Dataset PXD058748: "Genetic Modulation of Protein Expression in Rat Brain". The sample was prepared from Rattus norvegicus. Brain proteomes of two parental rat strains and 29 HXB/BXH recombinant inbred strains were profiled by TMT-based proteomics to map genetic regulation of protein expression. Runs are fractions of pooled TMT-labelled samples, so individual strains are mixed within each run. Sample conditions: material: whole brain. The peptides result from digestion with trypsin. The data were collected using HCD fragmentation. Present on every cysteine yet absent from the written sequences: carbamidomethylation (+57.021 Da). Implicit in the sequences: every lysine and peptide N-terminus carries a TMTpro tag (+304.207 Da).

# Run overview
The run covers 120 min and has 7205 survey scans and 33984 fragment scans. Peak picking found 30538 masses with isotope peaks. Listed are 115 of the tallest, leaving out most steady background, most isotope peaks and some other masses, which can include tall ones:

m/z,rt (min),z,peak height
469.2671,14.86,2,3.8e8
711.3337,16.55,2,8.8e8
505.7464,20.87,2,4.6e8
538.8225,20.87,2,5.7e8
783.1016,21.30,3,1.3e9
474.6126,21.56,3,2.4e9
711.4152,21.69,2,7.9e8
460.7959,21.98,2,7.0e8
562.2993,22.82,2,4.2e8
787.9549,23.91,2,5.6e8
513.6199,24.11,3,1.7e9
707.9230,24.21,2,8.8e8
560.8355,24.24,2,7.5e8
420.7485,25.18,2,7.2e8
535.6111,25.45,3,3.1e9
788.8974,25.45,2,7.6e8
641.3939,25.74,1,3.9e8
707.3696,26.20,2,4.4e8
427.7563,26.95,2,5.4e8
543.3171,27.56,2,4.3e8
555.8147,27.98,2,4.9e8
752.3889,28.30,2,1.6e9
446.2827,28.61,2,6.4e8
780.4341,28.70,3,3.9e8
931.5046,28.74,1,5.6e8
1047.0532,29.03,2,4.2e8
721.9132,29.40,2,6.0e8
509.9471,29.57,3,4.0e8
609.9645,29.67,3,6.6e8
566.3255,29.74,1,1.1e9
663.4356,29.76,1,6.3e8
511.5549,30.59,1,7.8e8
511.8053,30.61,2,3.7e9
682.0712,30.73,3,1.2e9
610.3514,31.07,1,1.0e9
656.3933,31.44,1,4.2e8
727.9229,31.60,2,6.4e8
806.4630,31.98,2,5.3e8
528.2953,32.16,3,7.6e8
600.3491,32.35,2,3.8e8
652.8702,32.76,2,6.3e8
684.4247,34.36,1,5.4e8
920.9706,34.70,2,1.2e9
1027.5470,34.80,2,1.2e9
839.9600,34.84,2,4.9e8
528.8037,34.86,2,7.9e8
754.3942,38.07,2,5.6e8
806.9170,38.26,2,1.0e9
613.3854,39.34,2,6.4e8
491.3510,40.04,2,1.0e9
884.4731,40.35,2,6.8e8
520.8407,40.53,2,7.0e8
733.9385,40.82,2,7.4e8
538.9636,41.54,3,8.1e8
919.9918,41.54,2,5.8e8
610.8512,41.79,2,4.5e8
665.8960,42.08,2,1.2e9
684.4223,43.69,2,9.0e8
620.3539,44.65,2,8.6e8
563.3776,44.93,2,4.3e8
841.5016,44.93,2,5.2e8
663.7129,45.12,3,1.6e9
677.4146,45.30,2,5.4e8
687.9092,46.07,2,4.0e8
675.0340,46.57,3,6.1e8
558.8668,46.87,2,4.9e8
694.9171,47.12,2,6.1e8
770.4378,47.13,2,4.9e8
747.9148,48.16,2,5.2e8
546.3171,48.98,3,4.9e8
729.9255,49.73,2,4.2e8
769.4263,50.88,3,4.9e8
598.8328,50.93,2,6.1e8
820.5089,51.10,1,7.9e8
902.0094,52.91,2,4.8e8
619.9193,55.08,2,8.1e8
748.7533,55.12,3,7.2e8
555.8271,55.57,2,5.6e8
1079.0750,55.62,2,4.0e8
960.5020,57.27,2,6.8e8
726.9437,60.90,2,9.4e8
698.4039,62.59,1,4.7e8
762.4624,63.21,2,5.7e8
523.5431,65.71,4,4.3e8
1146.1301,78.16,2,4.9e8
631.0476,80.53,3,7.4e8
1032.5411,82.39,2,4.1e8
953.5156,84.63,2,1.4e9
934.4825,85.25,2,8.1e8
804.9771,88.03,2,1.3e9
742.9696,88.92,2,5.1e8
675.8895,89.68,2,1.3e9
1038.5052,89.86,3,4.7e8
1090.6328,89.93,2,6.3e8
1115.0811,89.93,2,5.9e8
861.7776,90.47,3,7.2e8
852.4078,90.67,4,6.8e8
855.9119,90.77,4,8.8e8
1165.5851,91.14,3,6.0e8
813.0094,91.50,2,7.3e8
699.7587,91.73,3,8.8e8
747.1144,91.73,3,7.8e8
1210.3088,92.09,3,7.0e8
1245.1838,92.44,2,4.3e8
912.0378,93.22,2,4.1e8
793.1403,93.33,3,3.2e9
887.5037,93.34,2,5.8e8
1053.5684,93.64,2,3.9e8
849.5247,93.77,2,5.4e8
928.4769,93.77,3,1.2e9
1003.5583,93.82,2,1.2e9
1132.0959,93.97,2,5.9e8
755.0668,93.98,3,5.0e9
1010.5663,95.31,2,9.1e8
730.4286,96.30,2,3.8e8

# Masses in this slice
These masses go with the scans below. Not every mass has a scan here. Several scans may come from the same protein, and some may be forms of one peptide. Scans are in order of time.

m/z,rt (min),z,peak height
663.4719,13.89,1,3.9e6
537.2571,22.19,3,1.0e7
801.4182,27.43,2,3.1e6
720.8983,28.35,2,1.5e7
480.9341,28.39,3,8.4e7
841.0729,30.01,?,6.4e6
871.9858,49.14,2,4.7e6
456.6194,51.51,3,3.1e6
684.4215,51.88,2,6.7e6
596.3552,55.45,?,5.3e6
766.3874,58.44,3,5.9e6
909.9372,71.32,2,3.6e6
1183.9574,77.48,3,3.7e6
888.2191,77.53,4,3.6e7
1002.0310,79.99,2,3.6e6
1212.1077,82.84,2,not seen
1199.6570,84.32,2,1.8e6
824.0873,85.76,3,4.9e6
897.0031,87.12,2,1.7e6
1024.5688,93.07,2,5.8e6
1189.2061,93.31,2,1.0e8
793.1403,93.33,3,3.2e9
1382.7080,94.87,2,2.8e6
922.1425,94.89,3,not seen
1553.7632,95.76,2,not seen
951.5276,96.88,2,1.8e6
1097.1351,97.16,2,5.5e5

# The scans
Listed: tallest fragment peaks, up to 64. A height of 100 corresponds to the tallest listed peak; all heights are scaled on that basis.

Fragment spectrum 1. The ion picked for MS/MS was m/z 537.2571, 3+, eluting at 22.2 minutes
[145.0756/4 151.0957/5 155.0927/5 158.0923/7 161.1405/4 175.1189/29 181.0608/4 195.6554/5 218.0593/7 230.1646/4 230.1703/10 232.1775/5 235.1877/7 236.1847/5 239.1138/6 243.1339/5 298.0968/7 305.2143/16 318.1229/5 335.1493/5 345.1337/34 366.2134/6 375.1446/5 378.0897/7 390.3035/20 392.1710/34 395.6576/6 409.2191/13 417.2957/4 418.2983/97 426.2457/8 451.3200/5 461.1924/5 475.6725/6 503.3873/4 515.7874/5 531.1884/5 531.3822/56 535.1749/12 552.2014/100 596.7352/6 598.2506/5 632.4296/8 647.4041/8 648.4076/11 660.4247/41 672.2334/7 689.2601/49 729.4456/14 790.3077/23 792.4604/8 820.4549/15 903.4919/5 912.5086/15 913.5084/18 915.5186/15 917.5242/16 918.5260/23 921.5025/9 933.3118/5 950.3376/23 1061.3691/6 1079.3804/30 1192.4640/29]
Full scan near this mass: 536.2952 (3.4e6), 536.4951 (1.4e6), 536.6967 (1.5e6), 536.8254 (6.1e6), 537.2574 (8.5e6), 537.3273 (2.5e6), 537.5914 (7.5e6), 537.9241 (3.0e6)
Best hit: IIECTHCGCR, 0.99
Source protein: Protein BUD31 homolog (Bud31, O70454)
Ion assignments: 175.1189 = y1 | 335.1493 = y2 | 392.1710 = y3 | 552.2014 = y4 | 689.2601 = y5 | 345.1337 = y5^2+ | 790.3077 = y6 | 395.6576 = y6^2+ | 950.3376 = y7 | 475.6725 = y7^2+ | 1079.3804 = y8 | 1192.4640 = y9 | 596.7352 = y9^2+ | 418.2983 = b1 | 531.3822 = b2 | 660.4247 = b3 | 820.4549 = b4 | 921.5025 = b5 | 158.0923 = y1-NH3 | 318.1229 = y2-NH3 | 375.1446 = y3-NH3 | 535.1749 = y4-NH3 | 672.2334 = y5-NH3 | 933.3118 = y7-NH3 | 1061.3691 = y8-H2O | 531.1884 = y8-H2O^2+ | 903.4919 = b5-H2O | 390.3035 = a1 | 503.3873 = a2 | 632.4296 = a3 | 792.4604 = a4 | 218.0593 = int(CG) | 239.1138 = int(TH) | 243.1339 = int(IE) | 298.0968 = int(HC) | 378.0897 = int(CGC) | 305.2143 = whole tag

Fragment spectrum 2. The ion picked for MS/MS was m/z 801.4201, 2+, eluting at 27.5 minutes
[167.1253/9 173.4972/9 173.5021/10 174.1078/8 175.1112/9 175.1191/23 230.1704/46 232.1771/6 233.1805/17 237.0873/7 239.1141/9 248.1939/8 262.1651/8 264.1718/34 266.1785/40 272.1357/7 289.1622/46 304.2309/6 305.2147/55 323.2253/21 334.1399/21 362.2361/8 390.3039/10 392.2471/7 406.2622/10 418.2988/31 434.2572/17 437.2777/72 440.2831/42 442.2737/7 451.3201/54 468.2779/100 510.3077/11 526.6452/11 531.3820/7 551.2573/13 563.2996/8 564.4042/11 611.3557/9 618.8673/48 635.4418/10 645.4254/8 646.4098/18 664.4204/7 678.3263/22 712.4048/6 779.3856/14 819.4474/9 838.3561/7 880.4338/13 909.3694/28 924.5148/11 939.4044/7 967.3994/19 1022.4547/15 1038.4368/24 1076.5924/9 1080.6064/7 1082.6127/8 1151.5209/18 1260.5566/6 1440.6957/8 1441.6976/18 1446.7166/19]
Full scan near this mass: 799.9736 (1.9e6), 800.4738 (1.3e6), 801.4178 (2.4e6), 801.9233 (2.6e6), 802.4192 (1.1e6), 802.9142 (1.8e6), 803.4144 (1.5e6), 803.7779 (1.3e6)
Best hit: EEDCAELK, 0.45 or EEDCEALK, 0.25
Two adjacent residues could be the other way round.
Source protein: Kinesin family member 20B (Kif20b, A0A8I6AFD4), if the peptide is right
Ion assignments, assuming the first: 451.3201 = y1 | 564.4042 = y2 | 924.5148 = y5 | 434.2572 = b1 | 563.2996 = b2 | 678.3263 = b3 | 838.3561 = b4 | 1038.4368 = b6 | 1151.5209 = b7 | 406.2622 = a1 | 305.2147 = whole tag

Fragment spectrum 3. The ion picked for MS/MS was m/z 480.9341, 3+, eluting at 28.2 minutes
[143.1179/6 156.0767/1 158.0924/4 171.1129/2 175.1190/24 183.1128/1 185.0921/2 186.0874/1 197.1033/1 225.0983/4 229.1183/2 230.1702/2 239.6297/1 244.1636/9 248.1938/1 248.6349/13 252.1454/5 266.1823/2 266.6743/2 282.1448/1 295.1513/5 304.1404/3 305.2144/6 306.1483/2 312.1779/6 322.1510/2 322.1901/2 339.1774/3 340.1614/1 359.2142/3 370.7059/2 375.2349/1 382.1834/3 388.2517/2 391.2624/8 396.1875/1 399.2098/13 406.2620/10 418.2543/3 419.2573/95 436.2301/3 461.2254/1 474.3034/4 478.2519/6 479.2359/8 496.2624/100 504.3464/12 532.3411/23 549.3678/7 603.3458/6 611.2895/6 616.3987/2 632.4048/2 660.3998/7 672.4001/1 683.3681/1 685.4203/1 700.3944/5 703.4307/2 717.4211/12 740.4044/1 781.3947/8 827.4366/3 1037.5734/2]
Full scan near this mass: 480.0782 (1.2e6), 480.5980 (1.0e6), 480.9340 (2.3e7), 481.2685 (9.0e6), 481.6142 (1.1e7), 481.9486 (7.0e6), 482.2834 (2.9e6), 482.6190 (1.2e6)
Best hit: NLQGLDPSHR, 0.99
Source protein: Cholecystokinin (Cck, P01355)
Ion assignments: 175.1190 = y1 | 312.1779 = y2 | 399.2098 = y3 | 496.2624 = y4 | 248.6349 = y4^2+ | 611.2895 = y5 | 306.1483 = y5^2+ | 781.3947 = y7 | 419.2573 = b1 | 532.3411 = b2 | 660.3998 = b3 | 717.4211 = b4 | 158.0924 = y1-NH3 | 295.1513 = y2-NH3 | 382.1834 = y3-NH3 | 478.2519 = y4-H2O | 479.2359 = y4-NH3 | 239.6297 = y4-H2O^2+ | 700.3944 = b4-NH3 | 391.2624 = a1 | 504.3464 = a2 | 632.4048 = a3 | 143.1179 = int(GL-CO) | 171.1129 = int(GL) | 185.0921 = int(PS) | 186.0874 = int(QG) | 197.1033 = int(SH-CO) | 225.0983 = int(SH) | 229.1183 = int(LD) | 304.1404 = int(PSH-H2O) | 322.1510 = int(PSH) | 305.2144 = whole tag

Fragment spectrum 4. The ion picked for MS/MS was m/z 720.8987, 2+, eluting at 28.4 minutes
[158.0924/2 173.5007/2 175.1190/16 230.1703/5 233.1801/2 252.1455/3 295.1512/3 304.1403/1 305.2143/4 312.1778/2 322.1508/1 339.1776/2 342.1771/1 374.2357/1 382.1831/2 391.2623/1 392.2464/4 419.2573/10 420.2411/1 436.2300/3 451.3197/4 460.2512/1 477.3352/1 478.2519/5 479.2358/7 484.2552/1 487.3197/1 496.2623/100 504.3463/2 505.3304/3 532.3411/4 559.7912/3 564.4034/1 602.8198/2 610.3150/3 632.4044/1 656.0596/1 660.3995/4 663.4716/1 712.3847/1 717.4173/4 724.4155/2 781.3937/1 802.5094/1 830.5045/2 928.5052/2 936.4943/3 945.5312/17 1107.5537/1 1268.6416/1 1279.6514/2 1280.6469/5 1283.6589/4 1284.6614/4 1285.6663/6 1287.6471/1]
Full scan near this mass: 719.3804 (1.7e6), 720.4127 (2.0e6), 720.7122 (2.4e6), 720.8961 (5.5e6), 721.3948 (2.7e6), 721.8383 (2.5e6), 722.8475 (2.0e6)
Same neutral mass as scan 3, in a different charge state and at about the same time. Shared peaks include that scan's b1, b2, b3, b4, y1, y2, y4 and y7.
Best hit: NLQGLDPSHR, 0.99
Source protein: Cholecystokinin (Cck, P01355)
Ion assignments: 175.1190 = y1 | 312.1778 = y2 | 496.2623 = y4 | 781.3937 = y7 | 419.2573 = b1 | 532.3411 = b2 | 660.3995 = b3 | 717.4173 = b4 | 830.5045 = b5 | 945.5312 = b6 | 158.0924 = y1-NH3 | 295.1512 = y2-NH3 | 382.1831 = y3-NH3 | 478.2519 = y4-H2O | 479.2358 = y4-NH3 | 928.5052 = b6-NH3 | 391.2623 = a1 | 504.3463 = a2 | 632.4044 = a3 | 802.5094 = a5 | 712.3847 = precursor-NH3^2+ | 304.1403 = int(PSH-H2O) | 322.1508 = int(PSH) | 305.2143 = whole tag

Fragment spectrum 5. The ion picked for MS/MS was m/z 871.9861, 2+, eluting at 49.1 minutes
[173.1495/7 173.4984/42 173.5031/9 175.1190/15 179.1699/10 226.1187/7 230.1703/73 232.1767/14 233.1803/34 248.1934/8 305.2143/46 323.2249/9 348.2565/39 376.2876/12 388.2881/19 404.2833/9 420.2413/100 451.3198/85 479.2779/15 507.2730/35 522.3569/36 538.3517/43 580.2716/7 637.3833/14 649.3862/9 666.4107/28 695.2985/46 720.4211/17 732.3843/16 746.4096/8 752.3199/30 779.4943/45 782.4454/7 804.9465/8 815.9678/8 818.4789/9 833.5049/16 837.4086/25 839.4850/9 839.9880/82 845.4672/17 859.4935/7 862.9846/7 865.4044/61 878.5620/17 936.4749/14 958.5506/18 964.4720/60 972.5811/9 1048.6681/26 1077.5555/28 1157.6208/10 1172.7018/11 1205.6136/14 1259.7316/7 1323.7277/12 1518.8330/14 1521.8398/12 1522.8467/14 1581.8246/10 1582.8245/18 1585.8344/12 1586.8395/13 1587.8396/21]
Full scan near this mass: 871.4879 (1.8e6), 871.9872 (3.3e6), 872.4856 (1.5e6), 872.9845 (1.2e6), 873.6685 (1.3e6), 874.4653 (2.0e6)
Best hit: DCDGLVLQSK, 0.99
Source protein: Netrin receptor UNC5C (Unc5c, Q761X5)
Ion assignments: 451.3198 = y1 | 538.3517 = y2 | 666.4107 = y3 | 779.4943 = y4 | 878.5620 = y5 | 1048.6681 = y7 | 1323.7277 = y9 | 420.2413 = b1 | 580.2716 = b2 | 695.2985 = b3 | 752.3199 = b4 | 865.4044 = b5 | 964.4720 = b6 | 1077.5555 = b7 | 1205.6136 = b8 | 649.3862 = y3-NH3 | 837.4086 = a5 | 936.4749 = a6 | 862.9846 = precursor-H2O^2+ | 305.2143 = whole tag

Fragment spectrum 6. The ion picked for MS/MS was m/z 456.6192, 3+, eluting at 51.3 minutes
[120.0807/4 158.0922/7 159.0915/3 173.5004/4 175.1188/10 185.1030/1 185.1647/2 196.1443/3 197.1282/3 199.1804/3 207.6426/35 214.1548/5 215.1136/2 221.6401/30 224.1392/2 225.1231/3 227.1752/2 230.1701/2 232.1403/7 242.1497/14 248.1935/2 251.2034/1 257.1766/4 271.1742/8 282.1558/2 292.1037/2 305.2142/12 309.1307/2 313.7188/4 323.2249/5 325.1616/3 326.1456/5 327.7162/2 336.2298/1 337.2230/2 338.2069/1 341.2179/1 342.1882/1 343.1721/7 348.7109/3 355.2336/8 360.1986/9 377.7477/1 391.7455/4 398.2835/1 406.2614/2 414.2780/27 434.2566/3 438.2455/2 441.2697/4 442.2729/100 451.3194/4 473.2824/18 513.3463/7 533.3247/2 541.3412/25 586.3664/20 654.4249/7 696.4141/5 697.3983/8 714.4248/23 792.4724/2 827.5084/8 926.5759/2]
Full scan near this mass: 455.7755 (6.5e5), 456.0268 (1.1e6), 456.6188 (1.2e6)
Best hit: HVIQLLQGR, 0.99
Source protein: Glypican 5 (Gpc5, A0ABK0LRH5)
Ion assignments: 175.1188 = y1 | 232.1403 = y2 | 360.1986 = y3 | 473.2824 = y4 | 586.3664 = y5 | 714.4248 = y6 | 827.5084 = y7 | 926.5759 = y8 | 442.2729 = b1 | 221.6401 = b1^2+ | 541.3412 = b2 | 271.1742 = b2^2+ | 654.4249 = b3 | 327.7162 = b3^2+ | 391.7455 = b4^2+ | 158.0922 = y1-NH3 | 215.1136 = y2-NH3 | 342.1882 = y3-H2O | 343.1721 = y3-NH3 | 697.3983 = y6-NH3 | 414.2780 = a1 | 513.3463 = a2 | 199.1804 = int(LL-CO) | 214.1548 = int(IQ-CO) | 227.1752 = int(LL) | 242.1497 = int(IQ) | 341.2179 = int(VIQ) | 355.2336 = int(IQL) | 305.2142 = whole tag

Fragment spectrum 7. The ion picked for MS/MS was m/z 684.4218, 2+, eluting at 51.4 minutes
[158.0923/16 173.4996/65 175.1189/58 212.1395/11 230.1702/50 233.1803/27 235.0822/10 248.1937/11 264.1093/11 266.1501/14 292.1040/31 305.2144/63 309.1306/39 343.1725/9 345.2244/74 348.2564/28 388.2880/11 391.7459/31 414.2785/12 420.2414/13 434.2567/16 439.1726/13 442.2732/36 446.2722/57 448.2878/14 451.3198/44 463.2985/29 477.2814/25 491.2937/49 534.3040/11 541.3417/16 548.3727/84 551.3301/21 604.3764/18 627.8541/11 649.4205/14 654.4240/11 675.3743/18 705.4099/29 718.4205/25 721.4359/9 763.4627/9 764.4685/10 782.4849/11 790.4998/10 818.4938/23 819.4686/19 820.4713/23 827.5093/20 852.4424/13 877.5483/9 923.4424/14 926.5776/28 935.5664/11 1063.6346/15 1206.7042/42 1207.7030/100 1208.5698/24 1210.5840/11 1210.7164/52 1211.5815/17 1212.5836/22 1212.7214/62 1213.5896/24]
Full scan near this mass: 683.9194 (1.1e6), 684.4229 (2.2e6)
The same neutral mass as scan 6, at another charge and at about the same time. Recurring here: that scan's b1, b2, b3, b4^2+, y1, y7 and y8.
Best hit: HVIQLLQGR, 0.90
Source protein: Glypican 5 (Gpc5, A0ABK0LRH5)
Ion assignments: 175.1189 = y1 | 827.5093 = y7 | 926.5776 = y8 | 442.2732 = b1 | 541.3417 = b2 | 654.4240 = b3 | 782.4849 = b4 | 391.7459 = b4^2+ | 448.2878 = b5^2+ | 158.0923 = y1-NH3 | 343.1725 = y3-NH3 | 764.4685 = b4-H2O | 414.2785 = a1 | 305.2144 = whole tag

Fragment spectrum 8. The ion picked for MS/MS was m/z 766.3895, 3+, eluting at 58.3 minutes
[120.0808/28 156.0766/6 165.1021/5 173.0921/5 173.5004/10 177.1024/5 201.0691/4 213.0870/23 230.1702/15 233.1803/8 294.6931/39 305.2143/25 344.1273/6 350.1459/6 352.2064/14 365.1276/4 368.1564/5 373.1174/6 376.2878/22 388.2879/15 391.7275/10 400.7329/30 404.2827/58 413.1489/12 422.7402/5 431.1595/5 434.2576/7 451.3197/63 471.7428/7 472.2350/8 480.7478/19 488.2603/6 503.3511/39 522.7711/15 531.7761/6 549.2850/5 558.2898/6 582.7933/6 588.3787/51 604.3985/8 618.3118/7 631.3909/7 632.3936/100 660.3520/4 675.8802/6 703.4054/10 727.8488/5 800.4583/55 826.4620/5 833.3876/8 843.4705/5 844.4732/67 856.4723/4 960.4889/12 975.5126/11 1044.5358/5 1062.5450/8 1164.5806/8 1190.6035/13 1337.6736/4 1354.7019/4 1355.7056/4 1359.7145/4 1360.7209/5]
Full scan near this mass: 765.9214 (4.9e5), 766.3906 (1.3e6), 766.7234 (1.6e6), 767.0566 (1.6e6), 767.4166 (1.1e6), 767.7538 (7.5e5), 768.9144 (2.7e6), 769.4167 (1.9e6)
Best hit: VVEPDMSAGFCPDHK, 0.99
Source protein: Ryanodine receptor 2 (Ryr2, B0LPN4)
Ion assignments: 451.3197 = y1 | 588.3787 = y2 | 294.6931 = y2^2+ | 703.4054 = y3 | 352.2064 = y3^2+ | 800.4583 = y4 | 400.7329 = y4^2+ | 960.4889 = y5 | 480.7478 = y5^2+ | 1164.5806 = y7 | 582.7933 = y7^2+ | 618.3118 = y8^2+ | 833.3876 = y12^2+ | 404.2827 = b1 | 503.3511 = b2 | 632.3936 = b3 | 844.4732 = b5 | 975.5126 = b6 | 1062.5450 = b7 | 1190.6035 = b9 | 1337.6736 = b10 | 391.7275 = y4-H2O^2+ | 471.7428 = y5-H2O^2+ | 472.2350 = y5-NH3^2+ | 826.4620 = b5-H2O | 1044.5358 = b7-H2O | 376.2878 = a1 | 604.3985 = a3 | 213.0870 = int(PD) | 344.1273 = int(PDM) | 350.1459 = int(PDH) | 365.1276 = int(GFC) | 373.1174 = int(CPD) | 431.1595 = int(PDMS) | 120.0808 = F immonium | 305.2143 = whole tag

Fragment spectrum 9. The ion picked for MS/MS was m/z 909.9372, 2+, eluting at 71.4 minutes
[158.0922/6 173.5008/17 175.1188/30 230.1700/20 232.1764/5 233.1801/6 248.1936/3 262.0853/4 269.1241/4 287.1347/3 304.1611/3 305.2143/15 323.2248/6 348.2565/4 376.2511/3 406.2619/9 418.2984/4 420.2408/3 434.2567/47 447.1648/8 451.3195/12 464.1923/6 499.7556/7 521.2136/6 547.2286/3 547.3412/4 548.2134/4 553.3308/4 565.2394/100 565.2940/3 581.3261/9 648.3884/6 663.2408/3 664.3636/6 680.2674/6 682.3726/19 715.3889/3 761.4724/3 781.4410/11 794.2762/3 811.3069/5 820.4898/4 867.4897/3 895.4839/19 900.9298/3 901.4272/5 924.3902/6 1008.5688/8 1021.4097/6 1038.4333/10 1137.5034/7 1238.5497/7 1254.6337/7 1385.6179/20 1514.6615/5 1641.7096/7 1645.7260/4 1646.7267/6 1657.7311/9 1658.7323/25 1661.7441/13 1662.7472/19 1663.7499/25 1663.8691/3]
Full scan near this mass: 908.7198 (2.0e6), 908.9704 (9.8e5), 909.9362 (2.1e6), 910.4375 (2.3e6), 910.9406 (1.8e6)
Best hit: EFTVNIMDTCER, 0.99
Source protein: DnaJ homolog subfamily A member 3, mitochondrial (Dnaja3, A6K4R9)
Ion assignments: 175.1188 = y1 | 304.1611 = y2 | 464.1923 = y3 | 565.2394 = y4 | 680.2674 = y5 | 811.3069 = y6 | 924.3902 = y7 | 1038.4333 = y8 | 1137.5034 = y9 | 1238.5497 = y10 | 1385.6179 = y11 | 434.2567 = b1 | 581.3261 = b2 | 682.3726 = b3 | 781.4410 = b4 | 895.4839 = b5 | 1008.5688 = b6 | 1254.6337 = b8 | 158.0922 = y1-NH3 | 287.1347 = y2-NH3 | 447.1648 = y3-NH3 | 547.2286 = y4-H2O | 548.2134 = y4-NH3 | 663.2408 = y5-NH3 | 794.2762 = y6-NH3 | 1021.4097 = y8-NH3 | 664.3636 = b3-H2O | 406.2619 = a1 | 553.3308 = a2 | 867.4897 = a5 | 900.9298 = precursor-H2O^2+ | 901.4272 = precursor-NH3^2+ | 262.0853 = int(TC) | 305.2143 = whole tag

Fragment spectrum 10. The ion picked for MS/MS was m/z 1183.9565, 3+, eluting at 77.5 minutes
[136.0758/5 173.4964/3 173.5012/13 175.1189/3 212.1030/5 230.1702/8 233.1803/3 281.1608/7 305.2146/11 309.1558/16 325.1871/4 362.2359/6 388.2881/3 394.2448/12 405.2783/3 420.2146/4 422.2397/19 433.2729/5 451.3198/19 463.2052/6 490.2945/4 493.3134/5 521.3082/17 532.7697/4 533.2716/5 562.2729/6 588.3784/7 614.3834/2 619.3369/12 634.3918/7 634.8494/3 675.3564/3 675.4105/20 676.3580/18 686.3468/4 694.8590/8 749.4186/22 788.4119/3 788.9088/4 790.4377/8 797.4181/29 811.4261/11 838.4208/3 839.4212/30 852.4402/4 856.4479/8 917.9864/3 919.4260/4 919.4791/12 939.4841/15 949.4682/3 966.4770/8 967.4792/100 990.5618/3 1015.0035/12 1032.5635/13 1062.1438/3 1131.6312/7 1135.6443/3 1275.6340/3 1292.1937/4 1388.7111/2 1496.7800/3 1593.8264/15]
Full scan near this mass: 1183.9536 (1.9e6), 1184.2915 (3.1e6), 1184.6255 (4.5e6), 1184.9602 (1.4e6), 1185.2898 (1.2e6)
Best hit: GAGEGYQPPNIVLDIQPGGNHVIEDSHK, 0.99
Source protein: Prolyl endopeptidase-like (Prepl, Q5HZA6)
Ion assignments: 451.3198 = y1 | 588.3784 = y2 | 675.4105 = y3 | 790.4377 = y4 | 919.4791 = y5 | 1032.5635 = y6 | 1131.6312 = y7 | 634.8494 = y8^2+ | 1496.7800 = y11 | 1593.8264 = y12 | 797.4181 = y12^2+ | 917.9864 = y14^2+ | 1292.1937 = y21^2+ | 362.2359 = b1 | 433.2729 = b2 | 490.2945 = b3 | 619.3369 = b4 | 676.3580 = b5 | 839.4212 = b6 | 967.4792 = b7 | 1275.6340 = b10 | 1388.7111 = b11 | 788.4119 = y12-H2O^2+ | 788.9088 = y12-NH3^2+ | 852.4402 = y13-H2O^2+ | 949.4682 = b7-H2O | 405.2783 = a2 | 811.4261 = a6 | 939.4841 = a7 | 212.1030 = int(PN) | 309.1558 = int(PPN) | 325.1871 = int(PNI) | 422.2397 = int(PPNI) | 463.2052 = int(PGGNH) | 521.3082 = int(PPNIV) | 562.2729 = int(PGGNHV) | 634.3918 = int(PPNIVL) | 136.0758 = Y immonium | 305.2146 = whole tag

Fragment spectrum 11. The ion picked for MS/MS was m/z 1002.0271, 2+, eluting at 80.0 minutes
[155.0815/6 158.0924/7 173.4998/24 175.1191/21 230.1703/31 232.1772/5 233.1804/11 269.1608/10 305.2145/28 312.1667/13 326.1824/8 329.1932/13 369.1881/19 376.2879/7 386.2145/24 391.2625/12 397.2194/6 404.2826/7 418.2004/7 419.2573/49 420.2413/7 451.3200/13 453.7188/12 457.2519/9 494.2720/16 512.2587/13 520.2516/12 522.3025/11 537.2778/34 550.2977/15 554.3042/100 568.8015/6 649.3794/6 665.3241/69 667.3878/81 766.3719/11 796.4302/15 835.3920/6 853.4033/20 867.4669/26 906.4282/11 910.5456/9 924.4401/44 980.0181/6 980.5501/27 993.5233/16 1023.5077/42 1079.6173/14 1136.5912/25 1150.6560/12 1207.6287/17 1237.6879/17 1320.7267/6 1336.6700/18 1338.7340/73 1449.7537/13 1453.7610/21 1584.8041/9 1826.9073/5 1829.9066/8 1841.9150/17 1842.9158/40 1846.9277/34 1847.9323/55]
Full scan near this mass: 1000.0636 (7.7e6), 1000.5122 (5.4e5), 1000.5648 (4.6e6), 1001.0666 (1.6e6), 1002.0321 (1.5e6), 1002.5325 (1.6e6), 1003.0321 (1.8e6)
Best hit: NMDTSAVLAEIPAGPGR, 0.99
Source protein: Nuclear receptor-binding protein (Nrbp1, A0A8I6GAD6)
Ion assignments: 175.1191 = y1 | 329.1932 = y3 | 386.2145 = y4 | 457.2519 = y5 | 554.3042 = y6 | 667.3878 = y7 | 796.4302 = y8 | 867.4669 = y9 | 980.5501 = y10 | 1079.6173 = y11 | 1150.6560 = y12 | 1237.6879 = y13 | 1338.7340 = y14 | 1453.7610 = y15 | 1584.8041 = y16 | 419.2573 = b1 | 550.2977 = b2 | 665.3241 = b3 | 766.3719 = b4 | 853.4033 = b5 | 924.4401 = b6 | 1023.5077 = b7 | 1136.5912 = b8 | 1207.6287 = b9 | 1336.6700 = b10 | 1449.7537 = b11 | 158.0924 = y1-NH3 | 312.1667 = y3-NH3 | 369.1881 = y4-NH3 | 537.2778 = y6-NH3 | 1320.7267 = y14-H2O | 835.3920 = b5-H2O | 906.4282 = b6-H2O | 391.2625 = a1 | 522.3025 = a2 | 993.5233 = precursor-NH3^2+ | 155.0815 = int(GP) | 305.2145 = whole tag

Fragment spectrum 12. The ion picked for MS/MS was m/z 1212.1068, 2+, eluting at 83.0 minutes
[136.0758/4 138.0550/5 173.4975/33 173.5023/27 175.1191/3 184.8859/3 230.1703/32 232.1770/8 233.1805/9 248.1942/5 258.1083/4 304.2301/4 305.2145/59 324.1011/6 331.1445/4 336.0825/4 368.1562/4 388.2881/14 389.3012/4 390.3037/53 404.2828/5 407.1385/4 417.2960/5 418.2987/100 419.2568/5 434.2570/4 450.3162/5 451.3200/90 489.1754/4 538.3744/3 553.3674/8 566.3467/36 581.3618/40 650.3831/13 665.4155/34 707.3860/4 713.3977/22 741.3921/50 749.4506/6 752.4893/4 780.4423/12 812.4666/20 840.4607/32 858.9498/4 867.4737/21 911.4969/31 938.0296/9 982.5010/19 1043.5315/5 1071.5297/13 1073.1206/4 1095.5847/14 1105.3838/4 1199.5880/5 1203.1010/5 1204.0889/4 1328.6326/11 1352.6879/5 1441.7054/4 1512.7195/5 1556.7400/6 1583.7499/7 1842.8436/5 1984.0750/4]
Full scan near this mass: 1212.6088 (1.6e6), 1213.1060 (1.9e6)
Best hit: IYCVACQELDSDVDK, 0.99
Source protein: Mammary tumor virus receptor 2, isoform CRA_a (Znrd2, A6HZ96)
Ion assignments: 451.3200 = y1 | 566.3467 = y2 | 665.4155 = y3 | 780.4423 = y4 | 867.4737 = y5 | 982.5010 = y6 | 1095.5847 = y7 | 1352.6879 = y9 | 1512.7195 = y10 | 1583.7499 = y11 | 1842.8436 = y13 | 418.2987 = b1 | 581.3618 = b2 | 741.3921 = b3 | 840.4607 = b4 | 911.4969 = b5 | 1071.5297 = b6 | 1199.5880 = b7 | 1328.6326 = b8 | 1441.7054 = b9 | 1556.7400 = b10 | 390.3037 = a1 | 553.3674 = a2 | 713.3977 = a3 | 812.4666 = a4 | 1043.5315 = a6 | 1203.1010 = precursor-H2O^2+ | 258.1083 = int(QE) | 324.1011 = int(YC) | 331.1445 = int(CVA) | 489.1754 = int(ACQE) | 136.0758 = Y immonium | 305.2145 = whole tag

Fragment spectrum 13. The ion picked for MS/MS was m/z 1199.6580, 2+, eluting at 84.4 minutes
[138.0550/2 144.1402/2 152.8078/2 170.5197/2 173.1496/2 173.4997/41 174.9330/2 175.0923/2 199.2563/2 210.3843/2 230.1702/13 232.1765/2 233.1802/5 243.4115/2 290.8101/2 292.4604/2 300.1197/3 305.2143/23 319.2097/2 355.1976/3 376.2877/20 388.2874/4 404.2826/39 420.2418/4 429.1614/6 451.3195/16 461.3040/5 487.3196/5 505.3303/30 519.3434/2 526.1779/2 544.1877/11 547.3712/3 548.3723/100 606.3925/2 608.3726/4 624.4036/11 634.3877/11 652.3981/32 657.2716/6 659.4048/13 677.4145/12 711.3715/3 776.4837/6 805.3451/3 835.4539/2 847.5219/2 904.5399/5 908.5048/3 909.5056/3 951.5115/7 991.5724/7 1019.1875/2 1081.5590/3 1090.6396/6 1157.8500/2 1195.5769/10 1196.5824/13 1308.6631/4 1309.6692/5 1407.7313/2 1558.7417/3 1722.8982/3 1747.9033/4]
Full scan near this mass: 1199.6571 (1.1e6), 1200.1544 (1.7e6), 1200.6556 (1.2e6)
Best hit: VTFPSDEDIVSGAVEPK, 0.99
Source protein: Protein phosphatase 1 regulatory subunit 37 (Ppp1r37, B2RYF1)
Ion assignments: 451.3195 = y1 | 548.3723 = y2 | 677.4145 = y3 | 776.4837 = y4 | 847.5219 = y5 | 904.5399 = y6 | 991.5724 = y7 | 1090.6396 = y8 | 404.2826 = b1 | 505.3303 = b2 | 652.3981 = b3 | 951.5115 = b6 | 1195.5769 = b8 | 1308.6631 = b9 | 1407.7313 = b10 | 659.4048 = y3-H2O | 487.3196 = b2-H2O | 634.3877 = b3-H2O | 376.2877 = a1 | 624.4036 = a3 | 300.1197 = int(PSD) | 429.1614 = int(PSDE) | 544.1877 = int(PSDED) | 657.2716 = int(PSDEDI) | 305.2143 = whole tag | 1196.5824 = b8 iso1 | 1309.6692 = b9 iso1

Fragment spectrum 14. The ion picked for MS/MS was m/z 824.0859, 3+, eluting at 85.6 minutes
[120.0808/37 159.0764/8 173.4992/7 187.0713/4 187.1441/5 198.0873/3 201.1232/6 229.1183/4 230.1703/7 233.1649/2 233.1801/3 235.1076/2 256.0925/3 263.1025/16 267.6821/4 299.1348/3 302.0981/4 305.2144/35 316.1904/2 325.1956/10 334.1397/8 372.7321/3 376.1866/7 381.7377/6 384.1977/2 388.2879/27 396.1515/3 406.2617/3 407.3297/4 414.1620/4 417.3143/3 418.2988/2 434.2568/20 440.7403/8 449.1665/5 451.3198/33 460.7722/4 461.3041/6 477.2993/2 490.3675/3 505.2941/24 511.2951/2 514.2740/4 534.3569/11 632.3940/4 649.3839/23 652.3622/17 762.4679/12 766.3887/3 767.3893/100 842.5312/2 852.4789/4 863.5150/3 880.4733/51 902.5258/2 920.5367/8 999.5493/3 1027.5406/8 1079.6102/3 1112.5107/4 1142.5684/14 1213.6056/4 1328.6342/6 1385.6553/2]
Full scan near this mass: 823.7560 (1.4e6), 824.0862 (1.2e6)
Best hit: EAFDLFDADGTGTIDM(ox)K, 0.90
Source protein: Centrin 2 (Cetn2, G3V9W0)
Ion assignments: 451.3198 = y1 | 434.2568 = b1 | 505.2941 = b2 | 652.3622 = b3 | 767.3893 = b4 | 880.4733 = b5 | 1027.5406 = b6 | 1142.5684 = b7 | 1213.6056 = b8 | 1328.6342 = b9 | 1385.6553 = b10 | 534.3569 = y2-CH4SO | 649.3839 = y3-CH4SO | 762.4679 = y4-CH4SO | 863.5150 = y5-CH4SO | 920.5367 = y6-CH4SO | 406.2617 = a1 | 477.2993 = a2 | 852.4789 = a5 | 999.5493 = a6 | 159.0764 = int(GT) | 187.0713 = int(DA) | 201.1232 = int(DL-CO) | 229.1183 = int(DL) | 235.1076 = int(FD-CO) | 263.1025 = int(FD) | 302.0981 = int(DAD) | 334.1397 = int(AFD) | 376.1866 = int(FDL) | 449.1665 = int(FDAD) | 120.0808 = F immonium | 305.2144 = whole tag

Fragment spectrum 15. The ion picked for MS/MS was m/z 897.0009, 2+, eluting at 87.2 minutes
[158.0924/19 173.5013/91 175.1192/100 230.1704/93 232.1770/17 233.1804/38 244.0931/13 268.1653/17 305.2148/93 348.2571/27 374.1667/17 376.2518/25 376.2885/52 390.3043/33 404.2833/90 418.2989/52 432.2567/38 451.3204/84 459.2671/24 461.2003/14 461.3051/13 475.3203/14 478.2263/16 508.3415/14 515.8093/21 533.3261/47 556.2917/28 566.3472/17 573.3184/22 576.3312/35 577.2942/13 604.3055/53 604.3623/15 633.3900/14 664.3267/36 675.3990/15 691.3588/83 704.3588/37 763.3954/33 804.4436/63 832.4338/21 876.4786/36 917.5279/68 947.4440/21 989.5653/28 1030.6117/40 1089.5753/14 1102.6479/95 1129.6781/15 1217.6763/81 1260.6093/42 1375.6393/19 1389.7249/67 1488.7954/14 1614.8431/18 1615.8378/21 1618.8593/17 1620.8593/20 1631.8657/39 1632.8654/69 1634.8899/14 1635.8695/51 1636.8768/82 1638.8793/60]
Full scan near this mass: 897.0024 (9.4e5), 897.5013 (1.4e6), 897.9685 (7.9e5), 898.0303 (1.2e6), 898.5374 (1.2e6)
Best hit: VGDDLILVSVSSER, 0.99
Source protein: Ryanodine receptor 2 (Ryr2, B0LPN4) (or a close relative)
Ion assignments: 175.1192 = y1 | 478.2263 = y4 | 577.2942 = y5 | 664.3267 = y6 | 763.3954 = y7 | 876.4786 = y8 | 989.5653 = y9 | 1102.6479 = y10 | 1217.6763 = y11 | 1389.7249 = y13 | 404.2833 = b1 | 461.3051 = b2 | 576.3312 = b3 | 691.3588 = b4 | 804.4436 = b5 | 917.5279 = b6 | 1030.6117 = b7 | 1129.6781 = b8 | 158.0924 = y1-NH3 | 374.1667 = y3-NH3 | 461.2003 = y4-NH3 | 376.2885 = a1 | 305.2148 = whole tag

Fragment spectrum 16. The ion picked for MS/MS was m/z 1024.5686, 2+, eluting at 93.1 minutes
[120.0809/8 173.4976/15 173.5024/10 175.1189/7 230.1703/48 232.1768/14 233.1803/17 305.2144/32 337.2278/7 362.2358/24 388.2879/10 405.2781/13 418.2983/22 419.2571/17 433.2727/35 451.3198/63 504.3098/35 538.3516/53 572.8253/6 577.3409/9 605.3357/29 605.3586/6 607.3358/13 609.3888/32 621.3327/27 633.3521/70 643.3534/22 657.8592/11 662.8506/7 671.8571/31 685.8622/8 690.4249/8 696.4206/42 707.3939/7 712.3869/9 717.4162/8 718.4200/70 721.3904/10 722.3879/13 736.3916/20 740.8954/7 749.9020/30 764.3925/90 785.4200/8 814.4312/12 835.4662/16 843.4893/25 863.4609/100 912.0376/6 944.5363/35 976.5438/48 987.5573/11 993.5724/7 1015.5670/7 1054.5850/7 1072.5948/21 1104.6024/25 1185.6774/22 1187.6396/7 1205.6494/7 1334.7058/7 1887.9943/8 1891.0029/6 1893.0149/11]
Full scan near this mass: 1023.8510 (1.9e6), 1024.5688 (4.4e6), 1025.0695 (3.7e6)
Best hit: GAAEMVLQTFSASK, 0.99
Source protein: Ryanodine receptor 2 (Ryr2, B0LPN4)
Ion assignments: 451.3198 = y1 | 538.3516 = y2 | 609.3888 = y3 | 696.4206 = y4 | 843.4893 = y5 | 944.5363 = y6 | 1072.5948 = y7 | 1185.6774 = y8 | 362.2358 = b1 | 433.2727 = b2 | 504.3098 = b3 | 633.3521 = b4 | 764.3925 = b5 | 863.4609 = b6 | 976.5438 = b7 | 1104.6024 = b8 | 1205.6494 = b9 | 1054.5850 = y7-H2O | 1187.6396 = b9-H2O | 1334.7058 = b10-H2O | 405.2781 = a2 | 605.3586 = a4 | 835.4662 = a6 | 1015.5670 = precursor-H2O^2+ | 120.0809 = F immonium | 305.2144 = whole tag

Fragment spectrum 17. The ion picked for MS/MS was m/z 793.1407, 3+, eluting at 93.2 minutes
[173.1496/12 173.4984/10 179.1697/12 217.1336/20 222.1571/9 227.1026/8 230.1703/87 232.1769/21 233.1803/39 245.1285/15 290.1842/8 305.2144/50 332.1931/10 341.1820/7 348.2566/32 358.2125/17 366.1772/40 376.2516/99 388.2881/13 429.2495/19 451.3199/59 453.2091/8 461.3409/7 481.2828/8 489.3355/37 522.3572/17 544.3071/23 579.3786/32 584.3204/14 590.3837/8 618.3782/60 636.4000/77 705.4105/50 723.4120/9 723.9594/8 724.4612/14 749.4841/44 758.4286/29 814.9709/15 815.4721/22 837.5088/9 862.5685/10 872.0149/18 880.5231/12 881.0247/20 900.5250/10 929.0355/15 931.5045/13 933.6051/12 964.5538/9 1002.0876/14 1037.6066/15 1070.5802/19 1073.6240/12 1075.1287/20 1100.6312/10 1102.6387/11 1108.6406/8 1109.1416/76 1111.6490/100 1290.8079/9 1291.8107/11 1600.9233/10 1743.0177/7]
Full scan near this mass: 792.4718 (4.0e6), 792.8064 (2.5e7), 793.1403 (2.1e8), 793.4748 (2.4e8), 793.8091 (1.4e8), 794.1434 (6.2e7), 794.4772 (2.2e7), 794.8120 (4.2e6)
Best hit: ALESPERPFLAILGGAK, 0.99
Source protein: Phosphoglycerate kinase 1 (Pgk1, P16617)
Ion assignments: 451.3199 = y1 | 522.3572 = y2 | 579.3786 = y3 | 636.4000 = y4 | 749.4841 = y5 | 862.5685 = y6 | 933.6051 = y7 | 1290.8079 = y10 | 723.9594 = y11^2+ | 880.5231 = y14^2+ | 376.2516 = b1 | 489.3355 = b2 | 618.3782 = b3 | 705.4105 = b4 | 931.5045 = b6 | 544.3071 = b7^2+ | 758.4286 = b11^2+ | 814.9709 = b12^2+ | 1743.0177 = y14-NH3 | 872.0149 = y14-NH3^2+ | 1070.5802 = b7-NH3 | 584.3204 = b8-NH3^2+ | 348.2566 = a1 | 461.3409 = a2 | 590.3837 = a3 | 217.1336 = int(PF-CO) | 227.1026 = int(PE) | 245.1285 = int(PF) | 358.2125 = int(PFL) | 429.2495 = int(PFLA) | 305.2144 = whole tag | 815.4721 = b12^2+ iso1 | 881.0247 = y14^2+ iso1 | 1291.8107 = y10 iso1

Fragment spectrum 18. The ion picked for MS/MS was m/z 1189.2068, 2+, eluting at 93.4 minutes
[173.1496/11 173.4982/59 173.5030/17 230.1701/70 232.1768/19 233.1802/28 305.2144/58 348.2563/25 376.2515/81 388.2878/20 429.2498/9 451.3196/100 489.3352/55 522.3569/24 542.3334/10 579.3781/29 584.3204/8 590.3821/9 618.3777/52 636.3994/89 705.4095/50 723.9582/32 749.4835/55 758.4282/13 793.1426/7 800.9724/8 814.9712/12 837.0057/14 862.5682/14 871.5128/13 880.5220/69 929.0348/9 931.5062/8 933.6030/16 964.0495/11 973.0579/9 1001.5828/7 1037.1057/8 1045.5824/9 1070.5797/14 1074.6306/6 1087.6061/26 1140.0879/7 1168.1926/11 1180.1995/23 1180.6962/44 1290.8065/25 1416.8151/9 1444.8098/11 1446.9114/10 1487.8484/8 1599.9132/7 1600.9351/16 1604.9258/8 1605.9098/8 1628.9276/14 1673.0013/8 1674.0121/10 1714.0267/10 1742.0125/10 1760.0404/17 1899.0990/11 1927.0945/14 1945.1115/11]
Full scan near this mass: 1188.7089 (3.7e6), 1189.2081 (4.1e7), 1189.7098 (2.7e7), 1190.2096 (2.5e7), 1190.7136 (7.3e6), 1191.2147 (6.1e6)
Same neutral mass as scan 17, at another charge and at about the same time. Recurring here: that scan's y3, y4, y5, y6, y7, y10, y11^2+ and y14^2+.
Best hit: ALESPERPFLAILGGAK, 0.99
Source protein: Phosphoglycerate kinase 1 (Pgk1, P16617)
Ion assignments: 451.3196 = y1 | 522.3569 = y2 | 579.3781 = y3 | 636.3994 = y4 | 749.4835 = y5 | 862.5682 = y6 | 933.6030 = y7 | 1290.8065 = y10 | 1446.9114 = y11 | 723.9582 = y11^2+ | 1673.0013 = y13 | 837.0057 = y13^2+ | 1760.0404 = y14 | 880.5220 = y14^2+ | 1001.5828 = y16^2+ | 376.2515 = b1 | 489.3352 = b2 | 618.3777 = b3 | 705.4095 = b4 | 931.5062 = b6 | 1087.6061 = b7 | 1444.8098 = b10 | 758.4282 = b11^2+ | 1628.9276 = b12 | 814.9712 = b12^2+ | 1742.0125 = b13 | 871.5128 = b13^2+ | 1927.0945 = b16 | 964.0495 = b16^2+ | 1070.5797 = b7-NH3 | 584.3204 = b8-NH3^2+ | 348.2563 = a1 | 590.3821 = a3 | 1416.8151 = a10 | 1600.9351 = a12 | 1714.0267 = a13 | 1899.0990 = a16 | 1180.1995 = precursor-H2O^2+ | 1180.6962 = precursor-NH3^2+ | 429.2498 = int(PFLA) | 542.3334 = int(PFLAI) | 305.2144 = whole tag | 1674.0121 = y13 iso1

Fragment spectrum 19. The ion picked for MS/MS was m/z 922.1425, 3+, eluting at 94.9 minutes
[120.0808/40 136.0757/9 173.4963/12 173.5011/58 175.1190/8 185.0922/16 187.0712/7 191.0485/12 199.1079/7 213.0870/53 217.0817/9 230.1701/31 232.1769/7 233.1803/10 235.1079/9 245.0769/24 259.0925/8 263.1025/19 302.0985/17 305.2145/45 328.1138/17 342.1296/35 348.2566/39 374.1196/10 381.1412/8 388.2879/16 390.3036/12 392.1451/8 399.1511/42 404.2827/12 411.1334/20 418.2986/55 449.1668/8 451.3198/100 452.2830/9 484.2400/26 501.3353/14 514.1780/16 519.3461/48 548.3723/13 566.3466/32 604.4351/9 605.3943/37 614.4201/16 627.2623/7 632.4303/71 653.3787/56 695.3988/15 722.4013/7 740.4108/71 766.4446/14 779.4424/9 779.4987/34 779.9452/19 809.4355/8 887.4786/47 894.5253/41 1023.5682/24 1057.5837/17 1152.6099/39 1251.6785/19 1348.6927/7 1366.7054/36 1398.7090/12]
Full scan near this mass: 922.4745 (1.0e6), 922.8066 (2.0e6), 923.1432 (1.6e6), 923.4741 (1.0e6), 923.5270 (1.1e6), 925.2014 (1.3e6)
Best hit: LTIFDEEVDPDEGLFSSDK, 0.99
Source protein: HCLS1-binding protein 3 (RGD1311331_predicted, A6HAL7)
Ion assignments: 451.3198 = y1 | 566.3466 = y2 | 653.3787 = y3 | 740.4108 = y4 | 887.4786 = y5 | 1057.5837 = y7 | 1398.7090 = y10 | 418.2986 = b1 | 519.3461 = b2 | 632.4303 = b3 | 779.4987 = b4 | 894.5253 = b5 | 1023.5682 = b6 | 1152.6099 = b7 | 1251.6785 = b8 | 1366.7054 = b9 | 722.4013 = y4-H2O | 501.3353 = b2-H2O | 614.4201 = b3-H2O | 1348.6927 = b9-H2O | 390.3036 = a1 | 604.4351 = a3 | 185.0922 = int(DP-CO) | 187.0712 = int(EG) | 213.0870 = int(DP) | 217.0817 = int(DE-CO) | 235.1079 = int(FS) | 245.0769 = int(DE) | 259.0925 = int(EE) | 263.1025 = int(FD) | 302.0985 = int(DEG) | 328.1138 = int(DPD) | 342.1296 = int(PDE) | 374.1196 = int(DEE) | 392.1451 = int(FDE) | 399.1511 = int(PDEG) | 120.0808 = F immonium | 305.2145 = whole tag

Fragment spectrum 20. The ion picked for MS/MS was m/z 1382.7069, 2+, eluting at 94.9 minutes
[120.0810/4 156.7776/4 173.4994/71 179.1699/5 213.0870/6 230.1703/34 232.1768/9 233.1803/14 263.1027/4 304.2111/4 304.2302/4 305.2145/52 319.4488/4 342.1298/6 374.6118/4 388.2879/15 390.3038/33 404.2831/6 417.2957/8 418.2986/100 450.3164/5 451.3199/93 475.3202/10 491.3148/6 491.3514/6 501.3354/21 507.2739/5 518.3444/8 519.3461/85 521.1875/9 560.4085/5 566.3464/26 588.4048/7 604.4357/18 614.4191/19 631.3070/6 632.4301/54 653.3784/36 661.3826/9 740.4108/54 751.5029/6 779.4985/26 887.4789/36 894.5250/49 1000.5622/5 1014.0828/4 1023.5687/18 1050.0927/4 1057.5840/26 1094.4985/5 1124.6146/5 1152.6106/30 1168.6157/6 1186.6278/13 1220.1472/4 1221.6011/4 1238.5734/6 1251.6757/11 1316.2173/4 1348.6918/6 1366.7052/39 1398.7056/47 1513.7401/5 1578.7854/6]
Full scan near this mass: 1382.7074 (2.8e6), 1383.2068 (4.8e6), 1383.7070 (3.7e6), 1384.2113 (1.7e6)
The same neutral mass as scan 19, at another charge and at about the same time. Shared peaks include that scan's b9, y1, y2, y3, y4, y5, y7 and y10.
Best hit: LTIFDEEVDPDEGLFSSDK, 0.99
Source protein: HCLS1-binding protein 3 (RGD1311331_predicted, A6HAL7)
Ion assignments: 451.3199 = y1 | 566.3464 = y2 | 653.3784 = y3 | 740.4108 = y4 | 887.4789 = y5 | 1000.5622 = y6 | 1057.5840 = y7 | 1186.6278 = y8 | 1398.7056 = y10 | 1513.7401 = y11 | 418.2986 = b1 | 519.3461 = b2 | 632.4301 = b3 | 779.4985 = b4 | 894.5250 = b5 | 1023.5687 = b6 | 1152.6106 = b7 | 1251.6757 = b8 | 1366.7052 = b9 | 1578.7854 = b11 | 1168.6157 = y8-H2O | 501.3354 = b2-H2O | 614.4191 = b3-H2O | 1348.6918 = b9-H2O | 390.3038 = a1 | 491.3514 = a2 | 604.4357 = a3 | 751.5029 = a4 | 1124.6146 = a7 | 213.0870 = int(DP) | 263.1027 = int(FD) | 342.1298 = int(PDE) | 521.1875 = int(FDEE) | 120.0810 = F immonium | 305.2145 = whole tag

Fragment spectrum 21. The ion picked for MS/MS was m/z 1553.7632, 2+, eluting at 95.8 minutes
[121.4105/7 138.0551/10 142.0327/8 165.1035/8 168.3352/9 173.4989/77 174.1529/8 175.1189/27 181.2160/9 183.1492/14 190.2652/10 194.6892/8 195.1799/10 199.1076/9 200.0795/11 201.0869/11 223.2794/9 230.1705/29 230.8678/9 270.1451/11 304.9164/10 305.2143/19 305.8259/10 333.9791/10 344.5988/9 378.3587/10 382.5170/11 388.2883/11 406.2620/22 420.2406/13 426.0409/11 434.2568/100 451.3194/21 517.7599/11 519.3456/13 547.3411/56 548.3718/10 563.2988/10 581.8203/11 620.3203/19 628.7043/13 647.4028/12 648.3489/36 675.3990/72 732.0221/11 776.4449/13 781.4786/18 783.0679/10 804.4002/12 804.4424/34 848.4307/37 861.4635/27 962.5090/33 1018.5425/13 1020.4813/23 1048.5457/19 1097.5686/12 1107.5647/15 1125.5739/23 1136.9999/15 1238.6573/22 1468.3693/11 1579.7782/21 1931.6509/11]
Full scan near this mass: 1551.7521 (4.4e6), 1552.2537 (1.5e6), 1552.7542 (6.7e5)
Best hit: ELQEGTYIMSAGPTFETVAESCLLR, 0.90
Source protein: Purine nucleoside phosphorylase (Pnp, P85973)
Ion assignments: 175.1189 = y1 | 648.3489 = y5 | 848.4307 = y7 | 1048.5457 = y9 | 1579.7782 = y14 | 434.2568 = b1 | 547.3411 = b2 | 675.3990 = b3 | 804.4424 = b4 | 861.4635 = b5 | 962.5090 = b6 | 1125.5739 = b7 | 1238.6573 = b8 | 1107.5647 = b7-H2O | 406.2620 = a1 | 519.3456 = a2 | 647.4028 = a3 | 776.4449 = a4 | 199.1076 = int(PT) | 201.0869 = int(AE) | 305.2143 = whole tag

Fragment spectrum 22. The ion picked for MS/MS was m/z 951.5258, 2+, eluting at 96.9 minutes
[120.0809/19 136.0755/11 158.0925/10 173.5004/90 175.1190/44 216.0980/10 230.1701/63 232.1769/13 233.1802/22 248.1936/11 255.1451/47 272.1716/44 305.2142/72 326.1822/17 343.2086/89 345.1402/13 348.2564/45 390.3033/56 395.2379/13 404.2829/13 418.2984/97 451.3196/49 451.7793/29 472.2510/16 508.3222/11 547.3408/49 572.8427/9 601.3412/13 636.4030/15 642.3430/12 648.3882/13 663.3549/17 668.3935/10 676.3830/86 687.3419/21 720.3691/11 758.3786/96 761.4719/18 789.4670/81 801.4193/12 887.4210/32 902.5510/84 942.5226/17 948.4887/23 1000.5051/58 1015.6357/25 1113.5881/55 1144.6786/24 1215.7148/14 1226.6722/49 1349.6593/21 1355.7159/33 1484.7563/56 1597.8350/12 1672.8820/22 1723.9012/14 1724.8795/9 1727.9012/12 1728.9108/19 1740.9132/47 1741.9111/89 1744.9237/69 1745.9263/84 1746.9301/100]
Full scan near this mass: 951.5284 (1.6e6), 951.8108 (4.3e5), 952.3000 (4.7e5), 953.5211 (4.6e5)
Best hit: LEELLLEASQEAPR, 0.99
Source protein: Protein phosphatase 1 regulatory subunit 37 (Ppp1r37, B2RYF1)
Ion assignments: 175.1190 = y1 | 272.1716 = y2 | 343.2086 = y3 | 472.2510 = y4 | 687.3419 = y6 | 758.3786 = y7 | 887.4210 = y8 | 1000.5051 = y9 | 1113.5881 = y10 | 1226.6722 = y11 | 1355.7159 = y12 | 1484.7563 = y13 | 418.2984 = b1 | 547.3408 = b2 | 676.3830 = b3 | 789.4670 = b4 | 902.5510 = b5 | 1015.6357 = b6 | 1144.6786 = b7 | 1215.7148 = b8 | 158.0925 = y1-NH3 | 255.1451 = y2-NH3 | 326.1822 = y3-NH3 | 390.3033 = a1 | 648.3882 = a3 | 761.4719 = a4 | 942.5226 = precursor-H2O^2+ | 216.0980 = int(SQ) | 345.1402 = int(SQE) | 305.2142 = whole tag

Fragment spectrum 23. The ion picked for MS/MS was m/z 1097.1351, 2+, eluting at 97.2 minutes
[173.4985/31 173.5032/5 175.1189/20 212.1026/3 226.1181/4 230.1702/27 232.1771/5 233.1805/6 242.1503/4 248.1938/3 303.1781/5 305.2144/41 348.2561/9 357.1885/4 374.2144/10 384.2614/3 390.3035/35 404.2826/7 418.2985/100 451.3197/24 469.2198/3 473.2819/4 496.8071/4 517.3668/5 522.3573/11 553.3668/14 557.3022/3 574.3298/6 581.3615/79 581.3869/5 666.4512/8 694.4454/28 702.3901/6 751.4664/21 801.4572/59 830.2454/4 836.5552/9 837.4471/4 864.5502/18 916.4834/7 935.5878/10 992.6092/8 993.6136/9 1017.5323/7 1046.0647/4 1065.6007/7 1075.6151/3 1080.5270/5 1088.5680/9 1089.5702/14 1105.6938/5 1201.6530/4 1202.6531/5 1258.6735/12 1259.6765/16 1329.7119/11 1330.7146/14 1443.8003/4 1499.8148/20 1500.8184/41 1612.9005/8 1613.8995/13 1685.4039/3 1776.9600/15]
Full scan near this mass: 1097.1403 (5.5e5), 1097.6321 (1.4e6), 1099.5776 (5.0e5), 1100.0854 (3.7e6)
Best hit: LYIGLAGLATDVQTVAQR, 0.99
Source protein: Proteasome subunit beta type-3 (Psmb3, P40112)
Ion assignments: 175.1189 = y1 | 303.1781 = y2 | 374.2144 = y3 | 473.2819 = y4 | 574.3298 = y5 | 702.3901 = y6 | 801.4572 = y7 | 916.4834 = y8 | 1017.5323 = y9 | 1088.5680 = y10 | 1201.6530 = y11 | 1258.6735 = y12 | 1329.7119 = y13 | 1499.8148 = y15 | 1612.9005 = y16 | 418.2985 = b1 | 581.3615 = b2 | 694.4454 = b3 | 751.4664 = b4 | 864.5502 = b5 | 935.5878 = b6 | 992.6092 = b7 | 1105.6938 = b8 | 357.1885 = y3-NH3 | 557.3022 = y5-NH3 | 390.3035 = a1 | 553.3668 = a2 | 666.4512 = a3 | 836.5552 = a5 | 242.1503 = int(GLA) | 305.2144 = whole tag | 993.6136 = b7 iso1 | 1202.6531 = y11 iso1 | 1259.6765 = y12 iso1 | 1330.7146 = y13 iso1 | 1613.8995 = y16 iso1

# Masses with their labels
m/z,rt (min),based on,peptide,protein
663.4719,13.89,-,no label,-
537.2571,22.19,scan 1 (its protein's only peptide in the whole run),IIECTHCGCR,Bud31 (rests on one peptide)
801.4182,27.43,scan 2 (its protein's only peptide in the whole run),EEDCAELK (only a guess),"Kif20b, if the peptide is right (rests on one peptide)"
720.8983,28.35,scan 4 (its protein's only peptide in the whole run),NLQGLDPSHR,Cck (rests on one peptide)
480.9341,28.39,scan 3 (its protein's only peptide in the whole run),NLQGLDPSHR,Cck (rests on one peptide)
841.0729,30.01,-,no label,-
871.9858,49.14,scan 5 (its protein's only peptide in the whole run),DCDGLVLQSK,Unc5c (rests on one peptide)
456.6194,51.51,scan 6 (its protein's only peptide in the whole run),HVIQLLQGR,Gpc5 (rests on one peptide)
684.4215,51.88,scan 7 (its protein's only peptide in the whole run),HVIQLLQGR,Gpc5 (rests on one peptide)
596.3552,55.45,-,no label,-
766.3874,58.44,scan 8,VVEPDMSAGFCPDHK,Ryr2
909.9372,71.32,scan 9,EFTVNIMDTCER,Dnaja3
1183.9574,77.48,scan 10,GAGEGYQPPNIVLDIQPGGNHVIEDSHK,Prepl
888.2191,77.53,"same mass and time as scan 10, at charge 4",GAGEGYQPPNIVLDIQPGGNHVIEDSHK,Prepl
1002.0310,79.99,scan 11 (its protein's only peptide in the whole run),NMDTSAVLAEIPAGPGR,Nrbp1 (rests on one peptide)
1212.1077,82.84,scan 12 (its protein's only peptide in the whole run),IYCVACQELDSDVDK,Znrd2 (rests on one peptide)
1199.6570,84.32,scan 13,VTFPSDEDIVSGAVEPK,Ppp1r37
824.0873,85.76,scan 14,EAFDLFDADGTGTIDM(ox)K,Cetn2
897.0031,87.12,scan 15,VGDDLILVSVSSER,Ryr2 (or a close relative)
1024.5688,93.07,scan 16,GAAEMVLQTFSASK,Ryr2
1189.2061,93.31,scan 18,ALESPERPFLAILGGAK,Pgk1
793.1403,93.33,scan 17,ALESPERPFLAILGGAK,Pgk1
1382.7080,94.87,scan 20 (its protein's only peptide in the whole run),LTIFDEEVDPDEGLFSSDK,HCLS1-binding protein 3 (A6HAL7) (rests on one peptide)
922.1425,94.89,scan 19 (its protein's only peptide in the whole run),LTIFDEEVDPDEGLFSSDK,HCLS1-binding protein 3 (A6HAL7) (rests on one peptide)
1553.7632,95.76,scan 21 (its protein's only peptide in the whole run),ELQEGTYIMSAGPTFETVAESCLLR,Pnp (rests on one peptide)
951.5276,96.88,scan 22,LEELLLEASQEAPR,Ppp1r37
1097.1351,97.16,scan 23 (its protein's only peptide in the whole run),LYIGLAGLATDVQTVAQR,Psmb3 (rests on one peptide)

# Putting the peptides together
- Scans 8, 15 and 16: 3 peptides of Ryanodine receptor 2 (Ryr2, B0LPN4). These scans cover residues 170-183, 2443-2457 and 3723-3736 of its 4955 residues. 1 of the peptides could also come from a close relative.
- Scans 13 and 22: 2 peptides of Protein phosphatase 1 regulatory subunit 37 (Ppp1r37, B2RYF1). These scans cover residues 50-66 and 694-707 of its 710 residues.